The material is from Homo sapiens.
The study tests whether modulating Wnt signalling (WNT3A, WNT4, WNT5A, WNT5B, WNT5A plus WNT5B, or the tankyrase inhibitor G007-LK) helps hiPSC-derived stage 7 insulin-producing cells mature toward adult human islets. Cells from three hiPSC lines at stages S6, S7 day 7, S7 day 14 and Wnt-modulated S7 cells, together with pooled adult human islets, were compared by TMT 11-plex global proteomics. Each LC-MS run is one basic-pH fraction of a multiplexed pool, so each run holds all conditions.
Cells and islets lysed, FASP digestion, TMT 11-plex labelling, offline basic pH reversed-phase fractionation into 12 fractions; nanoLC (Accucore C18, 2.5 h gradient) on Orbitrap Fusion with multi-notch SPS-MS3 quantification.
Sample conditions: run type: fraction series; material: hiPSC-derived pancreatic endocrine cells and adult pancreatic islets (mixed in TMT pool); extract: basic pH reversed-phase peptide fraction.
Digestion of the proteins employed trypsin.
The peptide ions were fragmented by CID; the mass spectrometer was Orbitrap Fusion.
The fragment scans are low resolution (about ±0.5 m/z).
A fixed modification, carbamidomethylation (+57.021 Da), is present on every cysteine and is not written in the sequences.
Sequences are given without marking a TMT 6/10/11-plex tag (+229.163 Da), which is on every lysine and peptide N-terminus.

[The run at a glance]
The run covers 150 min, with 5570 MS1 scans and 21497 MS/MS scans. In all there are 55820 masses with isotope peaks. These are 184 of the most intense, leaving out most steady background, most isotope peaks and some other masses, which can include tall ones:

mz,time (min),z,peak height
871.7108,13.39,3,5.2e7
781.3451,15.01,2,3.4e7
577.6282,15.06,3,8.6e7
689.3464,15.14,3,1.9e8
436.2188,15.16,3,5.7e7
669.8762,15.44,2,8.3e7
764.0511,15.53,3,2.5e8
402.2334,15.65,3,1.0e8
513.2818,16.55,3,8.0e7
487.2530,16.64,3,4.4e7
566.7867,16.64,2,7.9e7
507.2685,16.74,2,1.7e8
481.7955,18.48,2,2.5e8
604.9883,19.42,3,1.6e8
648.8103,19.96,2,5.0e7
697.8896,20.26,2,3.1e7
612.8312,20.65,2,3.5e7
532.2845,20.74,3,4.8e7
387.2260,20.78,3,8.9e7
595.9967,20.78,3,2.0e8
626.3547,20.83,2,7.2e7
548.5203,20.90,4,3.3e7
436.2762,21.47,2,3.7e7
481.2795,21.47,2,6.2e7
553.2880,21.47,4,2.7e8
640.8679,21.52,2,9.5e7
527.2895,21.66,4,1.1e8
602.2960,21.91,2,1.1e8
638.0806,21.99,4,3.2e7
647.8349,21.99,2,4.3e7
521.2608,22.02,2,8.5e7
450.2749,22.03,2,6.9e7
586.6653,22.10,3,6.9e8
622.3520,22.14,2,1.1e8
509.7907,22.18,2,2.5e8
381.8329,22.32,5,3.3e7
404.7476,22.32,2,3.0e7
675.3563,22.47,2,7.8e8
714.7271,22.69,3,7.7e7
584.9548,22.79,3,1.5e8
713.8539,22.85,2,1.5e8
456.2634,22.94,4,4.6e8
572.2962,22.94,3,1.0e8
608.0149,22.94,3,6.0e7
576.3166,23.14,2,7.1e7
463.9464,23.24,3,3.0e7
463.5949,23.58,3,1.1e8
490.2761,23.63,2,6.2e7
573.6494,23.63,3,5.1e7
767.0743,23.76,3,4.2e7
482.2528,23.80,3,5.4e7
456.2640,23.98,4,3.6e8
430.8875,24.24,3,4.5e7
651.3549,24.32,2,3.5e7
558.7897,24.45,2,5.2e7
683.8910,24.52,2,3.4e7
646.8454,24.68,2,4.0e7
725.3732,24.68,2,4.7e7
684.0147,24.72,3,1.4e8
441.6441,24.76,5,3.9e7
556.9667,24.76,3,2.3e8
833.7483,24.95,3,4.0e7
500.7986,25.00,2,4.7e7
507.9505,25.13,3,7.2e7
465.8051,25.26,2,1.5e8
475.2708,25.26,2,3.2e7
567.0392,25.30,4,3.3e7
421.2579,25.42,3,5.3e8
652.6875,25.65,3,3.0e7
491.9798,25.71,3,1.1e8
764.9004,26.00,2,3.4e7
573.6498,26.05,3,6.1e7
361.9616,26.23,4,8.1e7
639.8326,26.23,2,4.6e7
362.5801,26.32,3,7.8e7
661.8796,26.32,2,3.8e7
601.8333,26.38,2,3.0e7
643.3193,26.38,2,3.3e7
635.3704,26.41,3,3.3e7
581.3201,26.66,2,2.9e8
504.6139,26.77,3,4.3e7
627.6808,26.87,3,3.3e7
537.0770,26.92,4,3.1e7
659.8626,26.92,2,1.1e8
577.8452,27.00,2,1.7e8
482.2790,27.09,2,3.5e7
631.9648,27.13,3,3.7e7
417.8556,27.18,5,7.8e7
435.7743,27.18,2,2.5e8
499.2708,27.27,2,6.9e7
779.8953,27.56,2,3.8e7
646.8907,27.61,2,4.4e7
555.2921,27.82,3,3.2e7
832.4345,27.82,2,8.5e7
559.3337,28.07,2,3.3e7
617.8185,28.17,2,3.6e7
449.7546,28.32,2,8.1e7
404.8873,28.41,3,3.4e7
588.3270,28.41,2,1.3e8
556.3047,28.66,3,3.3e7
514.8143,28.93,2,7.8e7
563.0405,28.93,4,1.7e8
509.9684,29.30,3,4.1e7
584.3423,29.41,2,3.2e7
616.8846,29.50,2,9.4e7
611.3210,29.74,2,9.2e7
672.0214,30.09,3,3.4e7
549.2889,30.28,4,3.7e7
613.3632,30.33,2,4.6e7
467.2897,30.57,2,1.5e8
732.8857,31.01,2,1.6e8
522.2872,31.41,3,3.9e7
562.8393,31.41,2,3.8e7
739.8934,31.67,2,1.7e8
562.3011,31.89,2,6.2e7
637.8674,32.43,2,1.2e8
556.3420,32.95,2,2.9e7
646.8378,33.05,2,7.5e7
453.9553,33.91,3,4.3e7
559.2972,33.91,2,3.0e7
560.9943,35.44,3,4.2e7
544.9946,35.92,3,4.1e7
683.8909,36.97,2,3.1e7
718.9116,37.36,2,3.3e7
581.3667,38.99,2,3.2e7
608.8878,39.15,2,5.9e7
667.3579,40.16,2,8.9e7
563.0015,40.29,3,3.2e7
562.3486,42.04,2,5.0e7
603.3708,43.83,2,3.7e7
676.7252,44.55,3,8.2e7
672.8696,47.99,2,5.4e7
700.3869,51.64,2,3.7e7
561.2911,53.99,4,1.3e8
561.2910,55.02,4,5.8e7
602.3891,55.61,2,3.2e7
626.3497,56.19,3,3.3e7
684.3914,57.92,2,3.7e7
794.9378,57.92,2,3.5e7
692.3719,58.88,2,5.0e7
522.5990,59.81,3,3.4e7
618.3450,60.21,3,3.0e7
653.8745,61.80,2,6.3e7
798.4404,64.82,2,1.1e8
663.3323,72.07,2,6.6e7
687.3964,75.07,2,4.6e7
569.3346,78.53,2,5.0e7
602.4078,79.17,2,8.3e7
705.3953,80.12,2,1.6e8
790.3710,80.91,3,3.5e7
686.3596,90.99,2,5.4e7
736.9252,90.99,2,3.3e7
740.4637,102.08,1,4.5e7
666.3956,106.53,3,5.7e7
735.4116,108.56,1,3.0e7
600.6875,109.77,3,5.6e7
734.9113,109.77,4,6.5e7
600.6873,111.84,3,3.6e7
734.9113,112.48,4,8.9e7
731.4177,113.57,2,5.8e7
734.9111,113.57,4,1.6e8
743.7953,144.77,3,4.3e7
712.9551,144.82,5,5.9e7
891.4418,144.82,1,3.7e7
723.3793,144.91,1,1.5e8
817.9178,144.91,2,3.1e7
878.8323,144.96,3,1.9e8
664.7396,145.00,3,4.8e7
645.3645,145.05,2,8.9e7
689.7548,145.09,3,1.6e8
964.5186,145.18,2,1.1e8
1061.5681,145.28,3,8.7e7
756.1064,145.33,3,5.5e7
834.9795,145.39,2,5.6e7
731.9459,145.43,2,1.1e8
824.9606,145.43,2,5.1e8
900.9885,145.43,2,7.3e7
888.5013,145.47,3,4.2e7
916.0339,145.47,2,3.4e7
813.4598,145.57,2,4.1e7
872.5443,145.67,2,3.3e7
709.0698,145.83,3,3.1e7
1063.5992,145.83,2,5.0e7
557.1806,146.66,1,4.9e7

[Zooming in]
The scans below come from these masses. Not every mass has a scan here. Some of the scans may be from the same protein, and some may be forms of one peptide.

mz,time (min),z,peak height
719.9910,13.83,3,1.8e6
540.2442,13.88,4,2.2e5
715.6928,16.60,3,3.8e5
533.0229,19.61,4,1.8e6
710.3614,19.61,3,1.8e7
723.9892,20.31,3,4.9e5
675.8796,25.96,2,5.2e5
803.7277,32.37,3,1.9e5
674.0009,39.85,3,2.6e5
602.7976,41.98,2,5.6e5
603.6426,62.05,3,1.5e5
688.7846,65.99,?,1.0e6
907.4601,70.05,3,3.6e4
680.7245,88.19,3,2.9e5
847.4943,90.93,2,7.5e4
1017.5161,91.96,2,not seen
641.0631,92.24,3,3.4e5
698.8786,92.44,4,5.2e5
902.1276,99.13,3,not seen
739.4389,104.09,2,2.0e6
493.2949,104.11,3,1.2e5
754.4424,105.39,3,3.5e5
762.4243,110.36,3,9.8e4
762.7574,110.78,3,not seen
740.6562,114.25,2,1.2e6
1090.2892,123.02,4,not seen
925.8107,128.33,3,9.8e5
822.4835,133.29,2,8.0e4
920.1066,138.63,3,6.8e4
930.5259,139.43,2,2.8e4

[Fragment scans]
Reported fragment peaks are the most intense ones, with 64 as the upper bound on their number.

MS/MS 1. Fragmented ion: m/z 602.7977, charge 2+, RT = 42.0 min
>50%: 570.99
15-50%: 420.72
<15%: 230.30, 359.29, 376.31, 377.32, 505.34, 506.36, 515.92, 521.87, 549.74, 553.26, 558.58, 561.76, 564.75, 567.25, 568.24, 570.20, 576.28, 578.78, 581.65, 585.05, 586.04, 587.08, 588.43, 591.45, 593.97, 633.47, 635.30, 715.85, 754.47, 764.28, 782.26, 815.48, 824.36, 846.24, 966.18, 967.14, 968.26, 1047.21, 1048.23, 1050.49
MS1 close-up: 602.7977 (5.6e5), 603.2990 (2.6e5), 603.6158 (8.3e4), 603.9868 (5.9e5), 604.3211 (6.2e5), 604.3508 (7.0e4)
Candidate peptides:
- FEEFM(ox)TR - 90%
Fragment assignments: 593.97 -> p-H2O++, 570.20 -> y(4), 506.36 -> b(2), 635.30 -> b(3), 754.47 -> a(4)

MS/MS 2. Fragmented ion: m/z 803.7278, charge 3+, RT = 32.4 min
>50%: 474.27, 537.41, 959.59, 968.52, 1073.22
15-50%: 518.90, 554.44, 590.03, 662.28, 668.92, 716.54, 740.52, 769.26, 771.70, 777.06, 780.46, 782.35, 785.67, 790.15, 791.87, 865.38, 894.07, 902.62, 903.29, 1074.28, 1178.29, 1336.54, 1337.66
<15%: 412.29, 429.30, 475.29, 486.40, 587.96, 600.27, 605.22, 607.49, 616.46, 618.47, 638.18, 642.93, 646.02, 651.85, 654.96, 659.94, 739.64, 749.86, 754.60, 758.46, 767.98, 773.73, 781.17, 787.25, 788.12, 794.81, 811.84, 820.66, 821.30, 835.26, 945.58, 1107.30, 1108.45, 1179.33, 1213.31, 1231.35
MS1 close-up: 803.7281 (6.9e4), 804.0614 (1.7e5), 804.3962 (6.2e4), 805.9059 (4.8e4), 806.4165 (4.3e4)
Candidate peptides:
- GAAGP(ox)P(ox)GPP(ox)GAAGTP(ox)GLQGMP(ox)GER - 60%
- GAAGP(ox)P(ox)GP(ox)PGAAGTP(ox)GLQGMP(ox)GER - 5%
- GAAGPP(ox)GP(ox)P(ox)GAAGTP(ox)GLQGMP(ox)GER - 5%
Positional isomers that this scan does not fully resolve.
Fragment assignments for the first candidate: 474.27 -> y(4), 959.59 -> b(20)-H2O++, 968.52 -> b(20)++, 537.41 -> y(10)++, 1073.22 -> y(10), 668.92 -> b(14)++, 662.28 -> y(6), 1336.54 -> b(14), 769.26 -> b(7), 903.29 -> y(8), 590.03 -> b(12)++, 790.15 -> y(7), 1074.28 -> y(10) isotope, 865.38 -> b(18)-H2O++, 1178.29 -> b(12), 894.07 -> b(19)-H2O++, 1337.66 -> b(14) isotope, 618.47 -> b(13)++, 1107.30 -> b(11), 475.29 -> y(4) isotope, 659.94 -> b(14)-H2O++, 616.46 -> y(12)++, 1231.35 -> y(12), 605.22 -> y(5), 429.30 -> b(3), 1213.31 -> y(12)-H2O, 821.30 -> y(17)++, 642.93 -> y(13)-H2O++, 1108.45 -> b(11) isotope, 651.85 -> y(13)++, 1179.33 -> b(12) isotope

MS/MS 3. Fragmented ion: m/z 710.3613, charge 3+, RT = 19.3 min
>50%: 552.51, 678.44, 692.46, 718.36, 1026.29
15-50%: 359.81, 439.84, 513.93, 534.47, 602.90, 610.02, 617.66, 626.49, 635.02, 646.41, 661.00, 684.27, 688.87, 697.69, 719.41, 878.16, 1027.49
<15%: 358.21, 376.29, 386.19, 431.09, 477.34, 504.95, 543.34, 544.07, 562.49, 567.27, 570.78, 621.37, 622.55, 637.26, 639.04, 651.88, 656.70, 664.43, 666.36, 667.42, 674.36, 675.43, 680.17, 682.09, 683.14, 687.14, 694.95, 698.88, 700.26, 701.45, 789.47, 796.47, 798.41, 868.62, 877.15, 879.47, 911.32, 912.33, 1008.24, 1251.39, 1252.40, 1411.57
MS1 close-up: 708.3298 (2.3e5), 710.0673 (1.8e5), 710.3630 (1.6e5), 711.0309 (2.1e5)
Candidate peptides:
- HSQTIDDPQCPSGTK - 99%
Fragment assignments: 718.36 -> y(5), 552.51 -> y(8)++, 1026.29 -> b(7), 626.49 -> b(9)++, 439.84 -> y(6)++, 1027.49 -> b(7) isotope, 697.69 -> b(10)-NH3++ or b(10)-H2O++, 878.16 -> y(6), 719.41 -> y(5) isotope, 359.81 -> y(5)++, 617.66 -> b(9)-NH3++ or b(9)-H2O++, 513.93 -> b(7)++, 534.47 -> y(3), 610.02 -> y(9)++, 621.37 -> y(4), 911.32 -> b(6), 1251.39 -> b(9), 700.26 -> y(5)-H2O, 562.49 -> b(8)++, 796.47 -> b(5), 376.29 -> y(1), 798.41 -> b(12)++, 543.34 -> y(8)-H2O++, 683.14 -> b(4), 477.34 -> y(2), 1411.57 -> b(10), 666.36 -> b(4)-NH3, 1252.40 -> b(9) isotope, 789.47 -> b(12)-H2O++, 912.33 -> b(6) isotope, 358.21 -> y(1)-H2O, 622.55 -> y(4) isotope

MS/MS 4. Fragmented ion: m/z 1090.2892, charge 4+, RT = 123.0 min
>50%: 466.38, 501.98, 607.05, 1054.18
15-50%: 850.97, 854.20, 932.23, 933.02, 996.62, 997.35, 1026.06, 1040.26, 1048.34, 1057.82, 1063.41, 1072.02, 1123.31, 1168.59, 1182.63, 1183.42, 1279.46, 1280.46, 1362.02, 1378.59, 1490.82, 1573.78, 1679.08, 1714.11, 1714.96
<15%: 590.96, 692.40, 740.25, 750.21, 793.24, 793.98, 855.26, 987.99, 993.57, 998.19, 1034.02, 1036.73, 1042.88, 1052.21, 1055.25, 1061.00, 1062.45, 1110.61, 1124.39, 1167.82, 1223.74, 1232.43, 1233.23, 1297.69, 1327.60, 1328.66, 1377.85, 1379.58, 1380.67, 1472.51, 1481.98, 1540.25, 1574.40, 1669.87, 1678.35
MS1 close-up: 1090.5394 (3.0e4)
Candidate peptides:
- YM(ox)AENPTAGVVQEEEEDNLEYDSDGNPIAPTKK selected as M+1 - 30%
- YM(ox)AENPTAGVVQEEEEDN(deam)LEYDSDGNPIAPTKK - 25%
- YM(ox)AENPTAGVVQEEEEDNLEYDSDGN(deam)PIAPTKK - 15%
Fragment assignments for the first candidate: 466.38 -> y(4)++, 501.98 -> y(5)++, 607.05 -> y(7)++, 850.97 -> y(12)++, 854.20 -> b(5), 1362.02 -> y(20)++, 1714.11 -> b(29)++, 1183.42 -> b(19)++, 1279.46 -> b(10), 1378.59 -> b(11), 1123.31 -> b(8), 1168.59 -> y(28)+++ or y(17)++, 1280.46 -> b(10) isotope, 855.26 -> b(5) isotope, 740.25 -> b(4), 1110.61 -> y(16)++, 1124.39 -> b(8) isotope, 1232.43 -> y(18)++, 1678.35 -> b(28)++, 692.40 -> y(9)++, 1052.21 -> b(7), 1379.58 -> b(11) isotope, 750.21 -> y(10)++

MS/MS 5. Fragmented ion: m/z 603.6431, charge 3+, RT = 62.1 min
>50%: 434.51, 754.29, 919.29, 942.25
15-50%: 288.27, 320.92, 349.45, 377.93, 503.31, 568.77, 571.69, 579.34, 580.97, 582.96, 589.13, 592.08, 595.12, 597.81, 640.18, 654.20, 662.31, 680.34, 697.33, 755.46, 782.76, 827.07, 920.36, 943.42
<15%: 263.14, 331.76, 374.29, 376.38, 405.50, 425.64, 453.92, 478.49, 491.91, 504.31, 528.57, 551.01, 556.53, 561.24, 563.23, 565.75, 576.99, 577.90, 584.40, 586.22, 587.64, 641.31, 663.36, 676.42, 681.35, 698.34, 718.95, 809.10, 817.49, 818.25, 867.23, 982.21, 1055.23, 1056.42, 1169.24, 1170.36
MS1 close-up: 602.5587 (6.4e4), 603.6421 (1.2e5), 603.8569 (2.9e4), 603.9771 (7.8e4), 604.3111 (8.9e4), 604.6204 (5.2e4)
Candidate peptides:
- TFTTFDLGGHEQAR - 99%
Fragment assignments: 434.51 -> y(8)++, 754.29 -> y(7), 942.25 -> b(6), 943.42 -> b(6) isotope, 377.93 -> y(7)++, 503.31 -> y(4), 640.18 -> y(5), 755.46 -> y(7) isotope, 680.34 -> b(4), 697.33 -> y(6), 579.34 -> b(3), 597.81 -> p-H2O+++, 654.20 -> b(10)++, 662.31 -> b(4)-H2O, 782.76 -> b(12)++, 491.91 -> y(9)++, 374.29 -> y(3), 565.75 -> y(10)++, 681.35 -> b(4) isotope, 867.23 -> y(8), 818.25 -> b(13)++, 561.24 -> b(3)-H2O, 504.31 -> y(4) isotope, 698.34 -> y(6) isotope, 528.57 -> b(7)++, 641.31 -> y(5) isotope, 663.36 -> b(4)-H2O isotope

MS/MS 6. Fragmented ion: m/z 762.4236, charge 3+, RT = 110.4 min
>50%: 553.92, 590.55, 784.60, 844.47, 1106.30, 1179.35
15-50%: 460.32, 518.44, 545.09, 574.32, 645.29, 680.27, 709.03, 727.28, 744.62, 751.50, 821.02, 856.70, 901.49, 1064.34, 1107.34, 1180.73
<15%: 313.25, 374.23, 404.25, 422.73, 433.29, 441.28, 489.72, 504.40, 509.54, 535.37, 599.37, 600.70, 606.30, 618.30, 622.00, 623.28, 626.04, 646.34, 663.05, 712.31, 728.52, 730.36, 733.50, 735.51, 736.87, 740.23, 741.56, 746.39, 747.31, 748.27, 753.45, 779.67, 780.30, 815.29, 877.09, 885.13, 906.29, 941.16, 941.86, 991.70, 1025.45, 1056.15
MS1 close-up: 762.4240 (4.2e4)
Candidate peptides:
- GSPGAQGPPGAPGPLGIAGITGAR - 90%
Fragment assignments: 590.55 -> y(13)++, 553.92 -> b(11)++, 1179.35 -> y(13), 1106.30 -> b(11), 844.47 -> y(19)++, 727.28 -> b(6), 518.44 -> b(10)++, 751.50 -> y(17)++, 574.32 -> y(6), 645.29 -> y(7), 821.02 -> b(17)++, 1107.34 -> b(11) isotope, 856.70 -> b(18)++, 941.86 -> b(20)++, 404.25 -> y(4), 780.30 -> y(18)++, 599.37 -> b(5), 885.13 -> b(19)++, 1056.15 -> b(23)++, 815.29 -> y(9), 740.23 -> y(8)-H2O, 626.04 -> y(14)++, 1025.45 -> y(11), 622.00 -> b(13)-H2O++, 374.23 -> b(2), 646.34 -> y(7) isotope

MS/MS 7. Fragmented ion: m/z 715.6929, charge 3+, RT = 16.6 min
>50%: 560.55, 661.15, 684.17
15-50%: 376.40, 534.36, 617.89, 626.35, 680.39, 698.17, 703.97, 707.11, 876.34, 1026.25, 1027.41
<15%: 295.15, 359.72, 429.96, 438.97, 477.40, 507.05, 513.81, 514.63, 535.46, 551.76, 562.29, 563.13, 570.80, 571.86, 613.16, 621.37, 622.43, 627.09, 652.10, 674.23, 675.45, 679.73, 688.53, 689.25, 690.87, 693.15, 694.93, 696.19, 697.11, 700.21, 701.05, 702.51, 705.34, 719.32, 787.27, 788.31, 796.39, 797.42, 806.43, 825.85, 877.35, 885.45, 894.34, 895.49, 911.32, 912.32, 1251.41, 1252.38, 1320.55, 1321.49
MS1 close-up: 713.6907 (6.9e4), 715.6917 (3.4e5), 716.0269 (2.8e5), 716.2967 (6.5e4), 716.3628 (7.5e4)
Against scan 3, the neutral mass is about 15.99 Da heavier. Recurring here: scan 3's b(7), b(7)++, b(8)++, b(9)++, y(1), y(2), y(3) and y(4). Shifted by that mass, divided by the ion's charge: that scan's b(12)++ to 806.43, y(8)++ to 560.55.
Candidate peptides:
- HSQTIDDPQCP(ox)SGTK - 90%
Fragment assignments: 560.55 -> y(8)++, 1026.25 -> b(7), 1027.41 -> b(7) isotope, 626.35 -> b(9)++, 876.34 -> y(6)-H2O or b(14)-H2O++, 534.36 -> y(3), 376.40 -> y(1), 513.81 -> b(7)++, 551.76 -> y(8)-NH3++ or y(8)-H2O++, 621.37 -> y(4), 911.32 -> b(6), 894.34 -> y(6) or b(6)-NH3, 562.29 -> b(8)++, 477.40 -> y(2), 535.46 -> y(3) isotope, 796.39 -> b(5), 806.43 -> b(12)++, 885.45 -> b(14)++, 912.32 -> b(6) isotope, 622.43 -> y(4) isotope

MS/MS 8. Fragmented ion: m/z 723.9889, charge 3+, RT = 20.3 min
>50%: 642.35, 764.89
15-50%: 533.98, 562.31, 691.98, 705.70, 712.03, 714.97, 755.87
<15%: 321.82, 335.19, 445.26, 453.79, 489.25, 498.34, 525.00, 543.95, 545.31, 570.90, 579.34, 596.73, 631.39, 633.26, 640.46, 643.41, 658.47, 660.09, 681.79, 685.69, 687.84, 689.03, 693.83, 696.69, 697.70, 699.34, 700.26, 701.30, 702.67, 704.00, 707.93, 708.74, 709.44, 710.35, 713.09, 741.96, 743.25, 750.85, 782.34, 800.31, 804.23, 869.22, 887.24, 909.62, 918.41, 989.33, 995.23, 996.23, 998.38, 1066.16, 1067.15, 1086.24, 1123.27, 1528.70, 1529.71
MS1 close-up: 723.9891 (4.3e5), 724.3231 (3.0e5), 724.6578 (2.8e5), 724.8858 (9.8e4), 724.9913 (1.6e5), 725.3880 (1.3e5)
Candidate peptides:
- GNSSM(ox)DSAAGCSGTPPICR - 99%
Fragment assignments: 642.35 -> y(5), 764.89 -> b(14)++, 533.98 -> b(9)++, 755.87 -> b(14)-H2O++, 562.31 -> b(10)++, 909.62 -> b(17)-H2O++, 918.41 -> b(17)++, 643.41 -> y(5) isotope, 321.82 -> y(5)++, 995.23 -> b(8), 1528.70 -> b(14), 335.19 -> y(2), 800.31 -> y(7), 545.31 -> y(4), 743.25 -> y(6), 579.34 -> y(11)-H2O++, 782.34 -> y(7)-H2O, 685.69 -> b(12)++, 1529.71 -> b(14) isotope, 633.26 -> b(11)-H2O++, 998.38 -> b(18)++, 996.23 -> b(8) isotope

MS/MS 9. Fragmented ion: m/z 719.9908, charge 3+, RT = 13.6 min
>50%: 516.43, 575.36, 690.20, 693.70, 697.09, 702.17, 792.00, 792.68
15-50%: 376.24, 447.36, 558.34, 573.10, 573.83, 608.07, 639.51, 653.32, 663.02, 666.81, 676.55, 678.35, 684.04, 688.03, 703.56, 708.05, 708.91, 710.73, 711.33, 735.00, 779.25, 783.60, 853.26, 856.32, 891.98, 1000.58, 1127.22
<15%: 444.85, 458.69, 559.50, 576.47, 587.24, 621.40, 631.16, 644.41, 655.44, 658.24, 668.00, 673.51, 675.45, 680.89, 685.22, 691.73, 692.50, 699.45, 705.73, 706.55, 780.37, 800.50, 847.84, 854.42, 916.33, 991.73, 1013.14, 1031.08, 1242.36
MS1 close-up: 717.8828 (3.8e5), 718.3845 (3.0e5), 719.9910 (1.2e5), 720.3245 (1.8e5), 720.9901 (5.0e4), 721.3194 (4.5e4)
Candidate peptides:
- CCQTHDNCYDQAK - 99%
Fragment assignments: 690.20 -> y(4) or y(9)++, 792.68 -> b(10)++, 516.43 -> b(6)++, 575.36 -> y(3), 653.32 -> b(8)++, 856.32 -> b(11)++, 447.36 -> y(2), 853.26 -> y(5), 376.24 -> y(1), 573.10 -> b(7)++, 779.25 -> b(4), 678.35 -> b(3), 891.98 -> b(12)++, 558.34 -> y(3)-NH3, 735.00 -> b(9)++, 916.33 -> b(5), 576.47 -> y(3) isotope, 458.69 -> b(5)++, 1242.36 -> y(8), 644.41 -> b(8)-H2O++, 854.42 -> y(5) isotope, 780.37 -> b(4) isotope

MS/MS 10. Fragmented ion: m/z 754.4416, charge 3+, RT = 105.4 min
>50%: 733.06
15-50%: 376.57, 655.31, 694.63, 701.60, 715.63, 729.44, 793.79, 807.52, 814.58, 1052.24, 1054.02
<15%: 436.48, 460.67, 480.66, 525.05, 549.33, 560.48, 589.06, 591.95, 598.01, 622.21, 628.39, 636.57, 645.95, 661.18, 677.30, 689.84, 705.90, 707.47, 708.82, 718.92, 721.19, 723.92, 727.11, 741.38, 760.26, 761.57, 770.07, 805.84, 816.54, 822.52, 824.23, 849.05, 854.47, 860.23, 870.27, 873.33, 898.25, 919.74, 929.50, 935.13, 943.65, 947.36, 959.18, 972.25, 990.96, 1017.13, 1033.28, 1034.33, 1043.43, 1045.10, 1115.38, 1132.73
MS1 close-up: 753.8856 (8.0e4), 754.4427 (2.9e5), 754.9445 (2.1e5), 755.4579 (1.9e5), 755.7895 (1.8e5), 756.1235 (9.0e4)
Candidate peptides:
- DAESQLVLQEWKK - 99%
Fragment assignments: 733.06 -> y(2), 694.63 -> y(7)++, 760.26 -> b(5), 943.65 -> b(12)++, 873.33 -> b(6), 959.18 -> y(12)++

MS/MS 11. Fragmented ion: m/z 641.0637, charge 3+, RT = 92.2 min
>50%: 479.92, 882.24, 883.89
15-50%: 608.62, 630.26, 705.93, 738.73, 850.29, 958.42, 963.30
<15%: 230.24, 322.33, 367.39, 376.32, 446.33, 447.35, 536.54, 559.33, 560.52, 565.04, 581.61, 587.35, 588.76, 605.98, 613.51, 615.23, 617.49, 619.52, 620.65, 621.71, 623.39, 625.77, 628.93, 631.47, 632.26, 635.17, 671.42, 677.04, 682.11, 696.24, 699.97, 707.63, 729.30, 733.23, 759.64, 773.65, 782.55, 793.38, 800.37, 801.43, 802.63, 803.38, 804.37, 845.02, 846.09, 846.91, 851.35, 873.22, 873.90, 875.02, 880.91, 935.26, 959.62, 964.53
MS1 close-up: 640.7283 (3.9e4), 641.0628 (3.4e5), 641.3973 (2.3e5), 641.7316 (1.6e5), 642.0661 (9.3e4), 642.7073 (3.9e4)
Candidate peptides:
- SELFSGLPQKK - 99%
Fragment assignments: 479.92 -> y(4)++, 958.42 -> y(4), 963.30 -> b(7), 850.29 -> b(6), 608.62 -> y(7)++, 738.73 -> y(9)++, 682.11 -> y(8)++, 773.65 -> b(10)++, 559.33 -> b(3), 376.32 -> y(1), 446.33 -> b(2), 565.04 -> y(6)++, 793.38 -> b(5), 851.35 -> b(6) isotope, 560.52 -> b(3) isotope

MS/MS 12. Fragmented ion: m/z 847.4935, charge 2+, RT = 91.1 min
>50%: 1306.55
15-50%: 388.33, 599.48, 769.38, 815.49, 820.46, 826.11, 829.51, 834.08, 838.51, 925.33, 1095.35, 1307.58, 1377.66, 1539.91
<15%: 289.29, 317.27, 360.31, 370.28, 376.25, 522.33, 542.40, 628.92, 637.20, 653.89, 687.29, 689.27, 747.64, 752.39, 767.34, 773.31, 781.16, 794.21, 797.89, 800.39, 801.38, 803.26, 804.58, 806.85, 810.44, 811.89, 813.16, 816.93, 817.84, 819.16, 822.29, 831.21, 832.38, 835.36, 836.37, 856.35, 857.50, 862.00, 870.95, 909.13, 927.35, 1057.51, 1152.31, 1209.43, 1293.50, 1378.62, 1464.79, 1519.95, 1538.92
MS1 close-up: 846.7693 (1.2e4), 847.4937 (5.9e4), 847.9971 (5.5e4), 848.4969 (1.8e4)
Candidate peptides:
- SAPGGPAASPSALLLR - 99%
Fragment assignments: 1306.55 -> y(14), 838.51 -> p-H2O++, 388.33 -> b(2), 1307.58 -> y(14) isotope, 820.46 -> b(8)-H2O, 1095.35 -> y(11), 925.33 -> b(9), 599.48 -> b(5), 769.38 -> y(7), 1377.66 -> y(15), 856.35 -> y(8), 317.27 -> b(1), 360.31 -> a(2), 767.34 -> b(7), 927.35 -> y(9), 1209.43 -> y(13), 689.27 -> y(15)++, 653.89 -> y(14)++, 1519.95 -> b(15), 810.44 -> a(8), 752.39 -> y(7)-NH3, 289.29 -> a(1), 542.40 -> b(4), 370.28 -> b(2)-H2O, 1293.50 -> b(13), 1378.62 -> y(15) isotope, 857.50 -> y(8) isotope

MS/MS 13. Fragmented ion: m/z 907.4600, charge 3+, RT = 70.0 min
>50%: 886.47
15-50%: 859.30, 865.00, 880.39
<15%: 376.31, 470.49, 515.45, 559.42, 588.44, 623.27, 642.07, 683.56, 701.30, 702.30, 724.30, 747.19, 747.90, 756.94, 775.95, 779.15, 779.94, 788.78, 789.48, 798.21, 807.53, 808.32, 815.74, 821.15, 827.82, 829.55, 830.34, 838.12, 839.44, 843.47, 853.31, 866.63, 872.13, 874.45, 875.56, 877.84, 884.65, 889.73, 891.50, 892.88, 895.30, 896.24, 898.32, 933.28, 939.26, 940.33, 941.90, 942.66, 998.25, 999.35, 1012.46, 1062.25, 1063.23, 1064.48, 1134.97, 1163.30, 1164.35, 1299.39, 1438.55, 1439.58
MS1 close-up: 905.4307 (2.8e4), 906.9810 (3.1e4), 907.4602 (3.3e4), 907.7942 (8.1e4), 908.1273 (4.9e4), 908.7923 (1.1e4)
Candidate peptides:
- EQTLHTPVMM(diox)QTPQLTSTIM(ox)R - 20%
- EQTLHTPVM(diox)MQTPQLTSTIM(ox)R - 20%
Positional isomers that this scan does not fully resolve.
Fragment assignments for the first candidate: 1062.25 -> y(9), 838.12 -> b(5), 1063.23 -> y(9) isotope, 939.26 -> b(6), 891.50 -> y(15)++, 941.90 -> y(16)++, 940.33 -> b(6) isotope, 701.30 -> b(4), 1163.30 -> y(10), 779.15 -> b(11)++, 724.30 -> y(6), 1164.35 -> y(10) isotope

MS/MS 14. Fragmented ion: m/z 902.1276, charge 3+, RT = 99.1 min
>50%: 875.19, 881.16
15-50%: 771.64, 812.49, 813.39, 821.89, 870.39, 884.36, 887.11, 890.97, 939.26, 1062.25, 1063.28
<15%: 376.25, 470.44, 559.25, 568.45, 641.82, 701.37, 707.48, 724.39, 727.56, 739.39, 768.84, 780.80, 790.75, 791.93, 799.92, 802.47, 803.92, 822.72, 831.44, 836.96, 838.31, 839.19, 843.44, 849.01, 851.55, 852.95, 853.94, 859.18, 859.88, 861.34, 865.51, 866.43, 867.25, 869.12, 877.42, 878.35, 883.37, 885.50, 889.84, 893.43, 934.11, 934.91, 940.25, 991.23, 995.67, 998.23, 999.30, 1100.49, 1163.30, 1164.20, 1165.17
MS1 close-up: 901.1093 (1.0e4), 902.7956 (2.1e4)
Candidate peptides:
- EQTLHTPVM(ox)MQTPQLTSTIM(ox)R - 85%
- EQTLHTPVMM(ox)QTPQLTSTIM(ox)R - 15%
Positional isomers that this scan does not fully resolve.
Fragment assignments for the first candidate: 1062.25 -> y(9), 771.64 -> b(11)++, 870.39 -> b(13)++, 1063.28 -> y(9) isotope, 821.89 -> b(12)++, 939.26 -> b(6), 707.48 -> b(10)++, 883.37 -> y(15)++, 641.82 -> b(9)++, 838.31 -> b(5), 1163.30 -> y(10), 940.25 -> b(6) isotope, 701.37 -> b(4), 1164.20 -> y(10) isotope

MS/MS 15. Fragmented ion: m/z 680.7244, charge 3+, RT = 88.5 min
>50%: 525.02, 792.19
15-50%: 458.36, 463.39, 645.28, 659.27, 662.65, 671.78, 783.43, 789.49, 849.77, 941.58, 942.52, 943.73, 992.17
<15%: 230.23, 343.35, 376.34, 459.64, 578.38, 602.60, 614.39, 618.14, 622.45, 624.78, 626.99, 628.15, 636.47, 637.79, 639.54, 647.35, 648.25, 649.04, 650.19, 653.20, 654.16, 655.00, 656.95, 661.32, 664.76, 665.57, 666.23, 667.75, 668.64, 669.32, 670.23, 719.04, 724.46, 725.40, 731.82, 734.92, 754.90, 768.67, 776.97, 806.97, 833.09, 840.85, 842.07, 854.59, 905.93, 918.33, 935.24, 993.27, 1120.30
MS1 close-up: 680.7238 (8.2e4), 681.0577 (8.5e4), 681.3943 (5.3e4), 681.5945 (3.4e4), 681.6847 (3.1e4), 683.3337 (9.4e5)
Candidate peptides:
- IN(deam)NFSADIKDSK - 90%
- INN(deam)FSADIKDSK - 10%
Positional isomers that this scan does not fully resolve.
Fragment assignments for the first candidate: 792.19 -> y(10)++, 525.02 -> y(5)++, 458.36 -> b(2), 849.77 -> y(11)++, 789.49 -> b(10)++ or b(5)-NH3, 463.39 -> y(2), 376.34 -> y(1), 833.09 -> b(11)++, 661.32 -> y(8)++, 343.35 -> b(1), 618.14 -> y(7)++, 734.92 -> y(9)++, 578.38 -> y(3)

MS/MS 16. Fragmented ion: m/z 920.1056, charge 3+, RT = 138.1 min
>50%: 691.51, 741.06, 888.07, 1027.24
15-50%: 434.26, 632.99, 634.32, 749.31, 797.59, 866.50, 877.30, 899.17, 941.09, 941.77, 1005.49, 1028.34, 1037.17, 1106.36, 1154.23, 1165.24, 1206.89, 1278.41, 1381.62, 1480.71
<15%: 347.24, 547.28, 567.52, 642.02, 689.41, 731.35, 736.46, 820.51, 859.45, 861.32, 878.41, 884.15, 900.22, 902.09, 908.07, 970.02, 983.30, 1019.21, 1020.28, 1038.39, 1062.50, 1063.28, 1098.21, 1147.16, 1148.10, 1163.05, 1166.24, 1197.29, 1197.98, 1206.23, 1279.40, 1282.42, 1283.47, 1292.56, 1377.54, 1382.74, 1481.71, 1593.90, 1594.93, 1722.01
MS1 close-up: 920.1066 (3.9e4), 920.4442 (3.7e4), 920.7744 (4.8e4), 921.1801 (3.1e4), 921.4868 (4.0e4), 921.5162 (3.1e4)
Candidate peptides:
- VM(ox)EMYQPSAVVLQCGADSLSGDR - 60%
- VMEM(ox)YQPSAVVLQCGADSLSGDR - 40%
Positional isomers that this scan does not fully resolve.
Fragment assignments for the first candidate: 1027.24 -> b(6), 691.51 -> b(10)++, 741.06 -> b(11)++, 1154.23 -> b(19)-H2O++, 1037.17 -> y(10), 877.30 -> y(9), 941.77 -> b(14)++, 797.59 -> b(12)++, 434.26 -> y(4), 1165.24 -> y(11), 634.32 -> y(6), 749.31 -> y(7), 1005.49 -> b(16)++, 899.17 -> b(5), 1028.34 -> b(6) isotope, 1106.36 -> b(18)++ or b(7)-H2O, 1381.62 -> b(10), 866.50 -> y(17)++, 1278.41 -> y(12), 1480.71 -> b(11), 820.51 -> y(8), 1593.90 -> b(12), 878.41 -> y(9) isotope, 547.28 -> y(5), 347.24 -> y(3), 1282.42 -> b(9), 1063.28 -> b(17)++, 736.46 -> b(4), 1481.71 -> b(11) isotope, 1377.54 -> y(13), 642.02 -> b(9)++, 1166.24 -> y(11) isotope, 1163.05 -> b(19)++, 1382.74 -> b(10) isotope, 1292.56 -> b(22)++, 1019.21 -> y(10)-H2O, 861.32 -> b(13)++, 731.35 -> y(7)-H2O, 1594.93 -> b(12) isotope, 1279.40 -> y(12) isotope, 689.41 -> y(13)++, 970.02 -> b(15)++, 1722.01 -> b(13), 900.22 -> b(5) isotope

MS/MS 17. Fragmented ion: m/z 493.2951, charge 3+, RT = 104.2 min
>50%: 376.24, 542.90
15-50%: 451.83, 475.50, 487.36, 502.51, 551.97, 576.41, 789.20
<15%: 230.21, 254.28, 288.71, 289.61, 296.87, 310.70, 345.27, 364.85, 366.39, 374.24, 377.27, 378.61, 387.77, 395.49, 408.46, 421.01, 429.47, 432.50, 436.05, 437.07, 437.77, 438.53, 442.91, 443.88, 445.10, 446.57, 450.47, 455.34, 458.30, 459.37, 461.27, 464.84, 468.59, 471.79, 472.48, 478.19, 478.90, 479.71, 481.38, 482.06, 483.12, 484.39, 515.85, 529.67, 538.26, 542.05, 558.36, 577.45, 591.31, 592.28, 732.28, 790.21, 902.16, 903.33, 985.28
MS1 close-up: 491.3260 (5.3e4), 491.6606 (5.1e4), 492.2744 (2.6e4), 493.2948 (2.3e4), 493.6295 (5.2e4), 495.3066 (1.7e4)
Candidate peptides:
- LEMEGITVK - 99%
Fragment assignments: 542.90 -> b(8)-H2O++, 376.24 -> y(1), 487.36 -> p-H2O+++, 551.97 -> b(8)++, 475.50 -> y(2), 502.51 -> b(7)++, 451.83 -> b(6)++, 576.41 -> y(3), 789.20 -> b(5), 288.71 -> y(3)++, 377.27 -> y(1) isotope, 902.16 -> b(6), 577.45 -> y(3) isotope, 732.28 -> b(4), 790.21 -> b(5) isotope, 345.27 -> y(4)++, 903.33 -> b(6) isotope, 558.36 -> y(3)-H2O, 458.30 -> y(2)-NH3

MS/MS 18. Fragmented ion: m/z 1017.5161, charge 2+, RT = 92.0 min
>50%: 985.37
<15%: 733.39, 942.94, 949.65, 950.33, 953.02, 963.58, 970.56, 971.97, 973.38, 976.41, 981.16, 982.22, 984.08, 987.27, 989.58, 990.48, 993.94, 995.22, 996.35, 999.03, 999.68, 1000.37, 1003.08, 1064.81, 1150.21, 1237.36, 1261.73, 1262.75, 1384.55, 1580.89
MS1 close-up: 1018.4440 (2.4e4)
Candidate peptides:
- CM(ox)LFSSGTVQLTTTSR - 60%
Fragment assignments: 1237.36 -> y(12), 1384.55 -> y(13)

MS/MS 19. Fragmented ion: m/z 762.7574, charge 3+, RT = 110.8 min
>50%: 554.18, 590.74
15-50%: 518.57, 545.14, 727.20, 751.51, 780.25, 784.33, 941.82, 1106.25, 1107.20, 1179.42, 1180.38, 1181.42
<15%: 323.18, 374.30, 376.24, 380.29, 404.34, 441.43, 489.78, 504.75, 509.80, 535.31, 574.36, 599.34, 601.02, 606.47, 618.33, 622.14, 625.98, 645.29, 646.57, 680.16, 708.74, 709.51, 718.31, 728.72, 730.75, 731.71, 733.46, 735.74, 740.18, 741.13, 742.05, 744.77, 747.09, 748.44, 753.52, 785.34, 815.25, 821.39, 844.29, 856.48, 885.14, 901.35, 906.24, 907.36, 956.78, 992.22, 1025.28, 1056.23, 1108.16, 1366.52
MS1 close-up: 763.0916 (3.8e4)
Candidate peptides:
- GSPGAQGPPGAPGPLGIAGITGAR selected as M+1 - 90%
Fragment assignments: 590.74 -> y(13)++, 1179.42 -> y(13), 1106.25 -> b(11), 784.33 -> b(7), 751.51 -> y(17)++, 727.20 -> b(6), 1107.20 -> b(11) isotope, 941.82 -> b(20)++, 780.25 -> y(18)++, 574.36 -> y(6), 645.29 -> y(7), 992.22 -> b(21)++, 856.48 -> b(18)++, 404.34 -> y(4), 785.34 -> b(7) isotope, 821.39 -> b(17)++, 735.74 -> b(15)++, 885.14 -> b(19)++, 599.34 -> b(5), 815.25 -> y(9), 625.98 -> y(14)++, 374.30 -> b(2), 323.18 -> y(7)++, 1056.23 -> b(23)++, 956.78 -> y(22)++

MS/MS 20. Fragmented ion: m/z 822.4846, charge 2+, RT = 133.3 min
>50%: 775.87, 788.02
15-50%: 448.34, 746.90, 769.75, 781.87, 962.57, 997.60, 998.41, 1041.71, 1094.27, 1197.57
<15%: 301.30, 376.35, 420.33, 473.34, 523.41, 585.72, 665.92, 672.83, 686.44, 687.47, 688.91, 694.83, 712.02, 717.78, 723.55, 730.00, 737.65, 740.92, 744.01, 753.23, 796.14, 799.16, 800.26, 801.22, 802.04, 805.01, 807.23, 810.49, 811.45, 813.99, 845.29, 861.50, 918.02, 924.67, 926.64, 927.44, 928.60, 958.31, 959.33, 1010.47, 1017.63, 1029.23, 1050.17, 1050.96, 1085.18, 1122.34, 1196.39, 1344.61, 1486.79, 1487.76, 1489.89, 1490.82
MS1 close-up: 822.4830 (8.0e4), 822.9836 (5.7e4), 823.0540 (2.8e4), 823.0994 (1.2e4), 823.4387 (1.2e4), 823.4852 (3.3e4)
Candidate peptides:
- AFPATQIYFK - 90%
Fragment assignments: 448.34 -> b(2), 1196.39 -> y(8), 686.44 -> y(3), 927.44 -> y(5), 376.35 -> y(1), 301.30 -> b(1), 1010.47 -> y(6)-H2O, 928.60 -> y(5) isotope, 420.33 -> a(2), 687.47 -> y(3) isotope, 523.41 -> y(2), 845.29 -> b(6)

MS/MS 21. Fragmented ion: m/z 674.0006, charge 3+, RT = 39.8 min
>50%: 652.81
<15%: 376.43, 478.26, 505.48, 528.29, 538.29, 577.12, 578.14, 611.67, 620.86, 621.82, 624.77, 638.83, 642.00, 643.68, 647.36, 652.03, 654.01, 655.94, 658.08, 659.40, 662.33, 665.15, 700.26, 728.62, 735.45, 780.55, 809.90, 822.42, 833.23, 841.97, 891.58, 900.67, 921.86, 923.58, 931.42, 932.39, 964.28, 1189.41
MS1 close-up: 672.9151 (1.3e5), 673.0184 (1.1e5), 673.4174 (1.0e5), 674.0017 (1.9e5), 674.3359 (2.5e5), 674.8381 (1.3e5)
Candidate peptides:
- M(ox)RNPAIQNDFSYYR - 90%
Fragment assignments: 647.36 -> b(3), 643.68 -> b(9)++, 638.83 -> y(10)++, 735.45 -> y(5), 822.42 -> y(13)++

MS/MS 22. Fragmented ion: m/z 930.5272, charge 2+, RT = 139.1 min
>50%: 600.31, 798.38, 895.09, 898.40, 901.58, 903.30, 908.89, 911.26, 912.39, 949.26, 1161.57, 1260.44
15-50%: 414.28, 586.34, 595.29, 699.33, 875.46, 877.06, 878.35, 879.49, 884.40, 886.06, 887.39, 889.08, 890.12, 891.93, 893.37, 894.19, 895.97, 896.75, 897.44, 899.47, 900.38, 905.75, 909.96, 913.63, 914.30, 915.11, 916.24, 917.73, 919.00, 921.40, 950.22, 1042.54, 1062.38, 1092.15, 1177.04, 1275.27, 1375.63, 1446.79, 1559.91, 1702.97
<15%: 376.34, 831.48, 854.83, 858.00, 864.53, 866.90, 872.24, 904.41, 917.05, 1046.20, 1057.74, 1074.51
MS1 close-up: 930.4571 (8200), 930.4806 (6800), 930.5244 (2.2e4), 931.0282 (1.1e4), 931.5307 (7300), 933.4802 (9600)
Candidate peptides:
- ALADVVIPQEYGISR - 99%
Fragment assignments: 949.26 -> y(8), 600.31 -> b(4), 911.26 -> b(7), 798.38 -> b(6), 1260.44 -> y(11), 1161.57 -> y(10), 699.33 -> b(5), 1062.38 -> y(9), 1446.79 -> y(13), 893.37 -> b(7)-H2O, 1375.63 -> y(12), 595.29 -> y(5), 950.22 -> y(8) isotope, 921.40 -> p-H2O++, 414.28 -> b(2), 1559.91 -> y(14)

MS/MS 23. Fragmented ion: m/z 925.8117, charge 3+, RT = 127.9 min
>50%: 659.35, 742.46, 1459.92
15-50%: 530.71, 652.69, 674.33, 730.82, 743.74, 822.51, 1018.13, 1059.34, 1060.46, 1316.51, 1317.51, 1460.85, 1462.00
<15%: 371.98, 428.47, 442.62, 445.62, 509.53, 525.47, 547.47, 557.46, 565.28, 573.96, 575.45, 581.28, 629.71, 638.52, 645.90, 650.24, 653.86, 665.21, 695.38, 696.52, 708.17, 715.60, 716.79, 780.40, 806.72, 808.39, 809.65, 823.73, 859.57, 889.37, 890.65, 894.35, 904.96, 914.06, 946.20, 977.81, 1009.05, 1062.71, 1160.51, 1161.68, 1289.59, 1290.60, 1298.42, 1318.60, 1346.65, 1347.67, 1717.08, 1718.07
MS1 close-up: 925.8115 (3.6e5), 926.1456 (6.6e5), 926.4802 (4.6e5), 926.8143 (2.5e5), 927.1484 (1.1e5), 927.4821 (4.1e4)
Candidate peptides:
- IVPLP(ox)GPP(ox)GAEGLP(ox)GSP(ox)GFP(ox)GPQGDR - 65%
Fragment assignments: 742.46 -> y(7), 1459.92 -> b(13), 1460.85 -> b(13) isotope, 652.69 -> b(4), 1316.51 -> y(13), 1059.34 -> y(10), 674.33 -> b(12)++, 1317.51 -> y(13) isotope, 730.82 -> b(13)++, 530.71 -> y(10)++, 743.74 -> y(15)++, 1060.46 -> y(10) isotope, 822.51 -> b(6), 1062.71 -> y(22)++, 653.86 -> b(4) isotope, 442.62 -> b(2), 977.81 -> y(20)++, 1718.07 -> b(16) isotope, 808.39 -> y(16)++, 1717.08 -> b(16), 1346.65 -> b(12), 1347.67 -> b(12) isotope, 715.60 -> y(14)++, 889.37 -> y(8), 573.96 -> y(11)++, 806.72 -> b(15)-H2O++, 371.98 -> y(7)++

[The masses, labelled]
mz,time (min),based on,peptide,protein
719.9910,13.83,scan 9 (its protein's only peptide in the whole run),CCQTHDNCYDQAK,PLA2G1B (rests on one peptide)
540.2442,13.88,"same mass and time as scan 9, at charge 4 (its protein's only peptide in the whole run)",CCQTHDNCYDQAK,PLA2G1B (rests on one peptide)
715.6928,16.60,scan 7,HSQTIDDPQCP(ox)SGTK,COL4A1
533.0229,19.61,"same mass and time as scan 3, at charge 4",HSQTIDDPQCPSGTK,COL4A1
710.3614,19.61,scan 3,HSQTIDDPQCPSGTK,COL4A1
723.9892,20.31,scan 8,GNSSM(ox)DSAAGCSGTPPICR,NF1
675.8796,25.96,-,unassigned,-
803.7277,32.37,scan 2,GAAGP(ox)P(ox)GPP(ox)GAAGTP(ox)GLQGMP(ox)GER (uncertain),"COL3A1, if the peptide is right"
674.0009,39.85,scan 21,M(ox)RNPAIQNDFSYYR,CYRIA
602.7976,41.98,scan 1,FEEFM(ox)TR,NF1
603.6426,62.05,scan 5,TFTTFDLGGHEQAR,SAR1A
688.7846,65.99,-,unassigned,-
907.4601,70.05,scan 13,EQTLHTPVMM(diox)QTPQLTSTIM(ox)R (only a guess),"STAG2, if the peptide is right"
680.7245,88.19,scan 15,IN(deam)NFSADIKDSK (site uncertain),PLS3
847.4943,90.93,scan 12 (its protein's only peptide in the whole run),SAPGGPAASPSALLLR,TRIM71 (rests on one peptide)
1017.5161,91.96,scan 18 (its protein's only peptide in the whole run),CM(ox)LFSSGTVQLTTTSR (uncertain),"PHF6, if the peptide is right (rests on one peptide)"
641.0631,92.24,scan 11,SELFSGLPQKK,RARS2
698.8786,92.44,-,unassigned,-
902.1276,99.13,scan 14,EQTLHTPVM(ox)MQTPQLTSTIM(ox)R (site uncertain),STAG2
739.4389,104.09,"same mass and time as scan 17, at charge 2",LEMEGITVK,DDX46
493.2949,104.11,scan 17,LEMEGITVK,DDX46
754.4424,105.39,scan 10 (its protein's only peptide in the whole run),DAESQLVLQEWKK,NT5DC3 (rests on one peptide)
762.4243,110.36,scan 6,GSPGAQGPPGAPGPLGIAGITGAR,COL3A1
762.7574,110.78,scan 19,GSPGAQGPPGAPGPLGIAGITGAR selected as M+1,COL3A1
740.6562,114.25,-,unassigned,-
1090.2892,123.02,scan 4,YM(ox)AENPTAGVVQEEEEDNLEYDSDGNPIAPTKK selected as M+1 (only a guess),"DDX42, if the peptide is right"
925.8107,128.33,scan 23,IVPLP(ox)GPP(ox)GAEGLP(ox)GSP(ox)GFP(ox)GPQGDR (uncertain),"COL4A1, if the peptide is right"
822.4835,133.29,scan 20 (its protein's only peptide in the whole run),AFPATQIYFK,UNC5B (rests on one peptide)
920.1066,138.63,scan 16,VM(ox)EMYQPSAVVLQCGADSLSGDR (site uncertain),HDAC2
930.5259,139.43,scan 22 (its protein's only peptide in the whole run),ALADVVIPQEYGISR,PPIP5K1 (rests on one peptide)

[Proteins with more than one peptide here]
- Scans 1 and 8: 2 peptides of Neurofibromin (NF1, P21359). These scans cover residues 663-681 and 1569-1575 of its 2839 residues.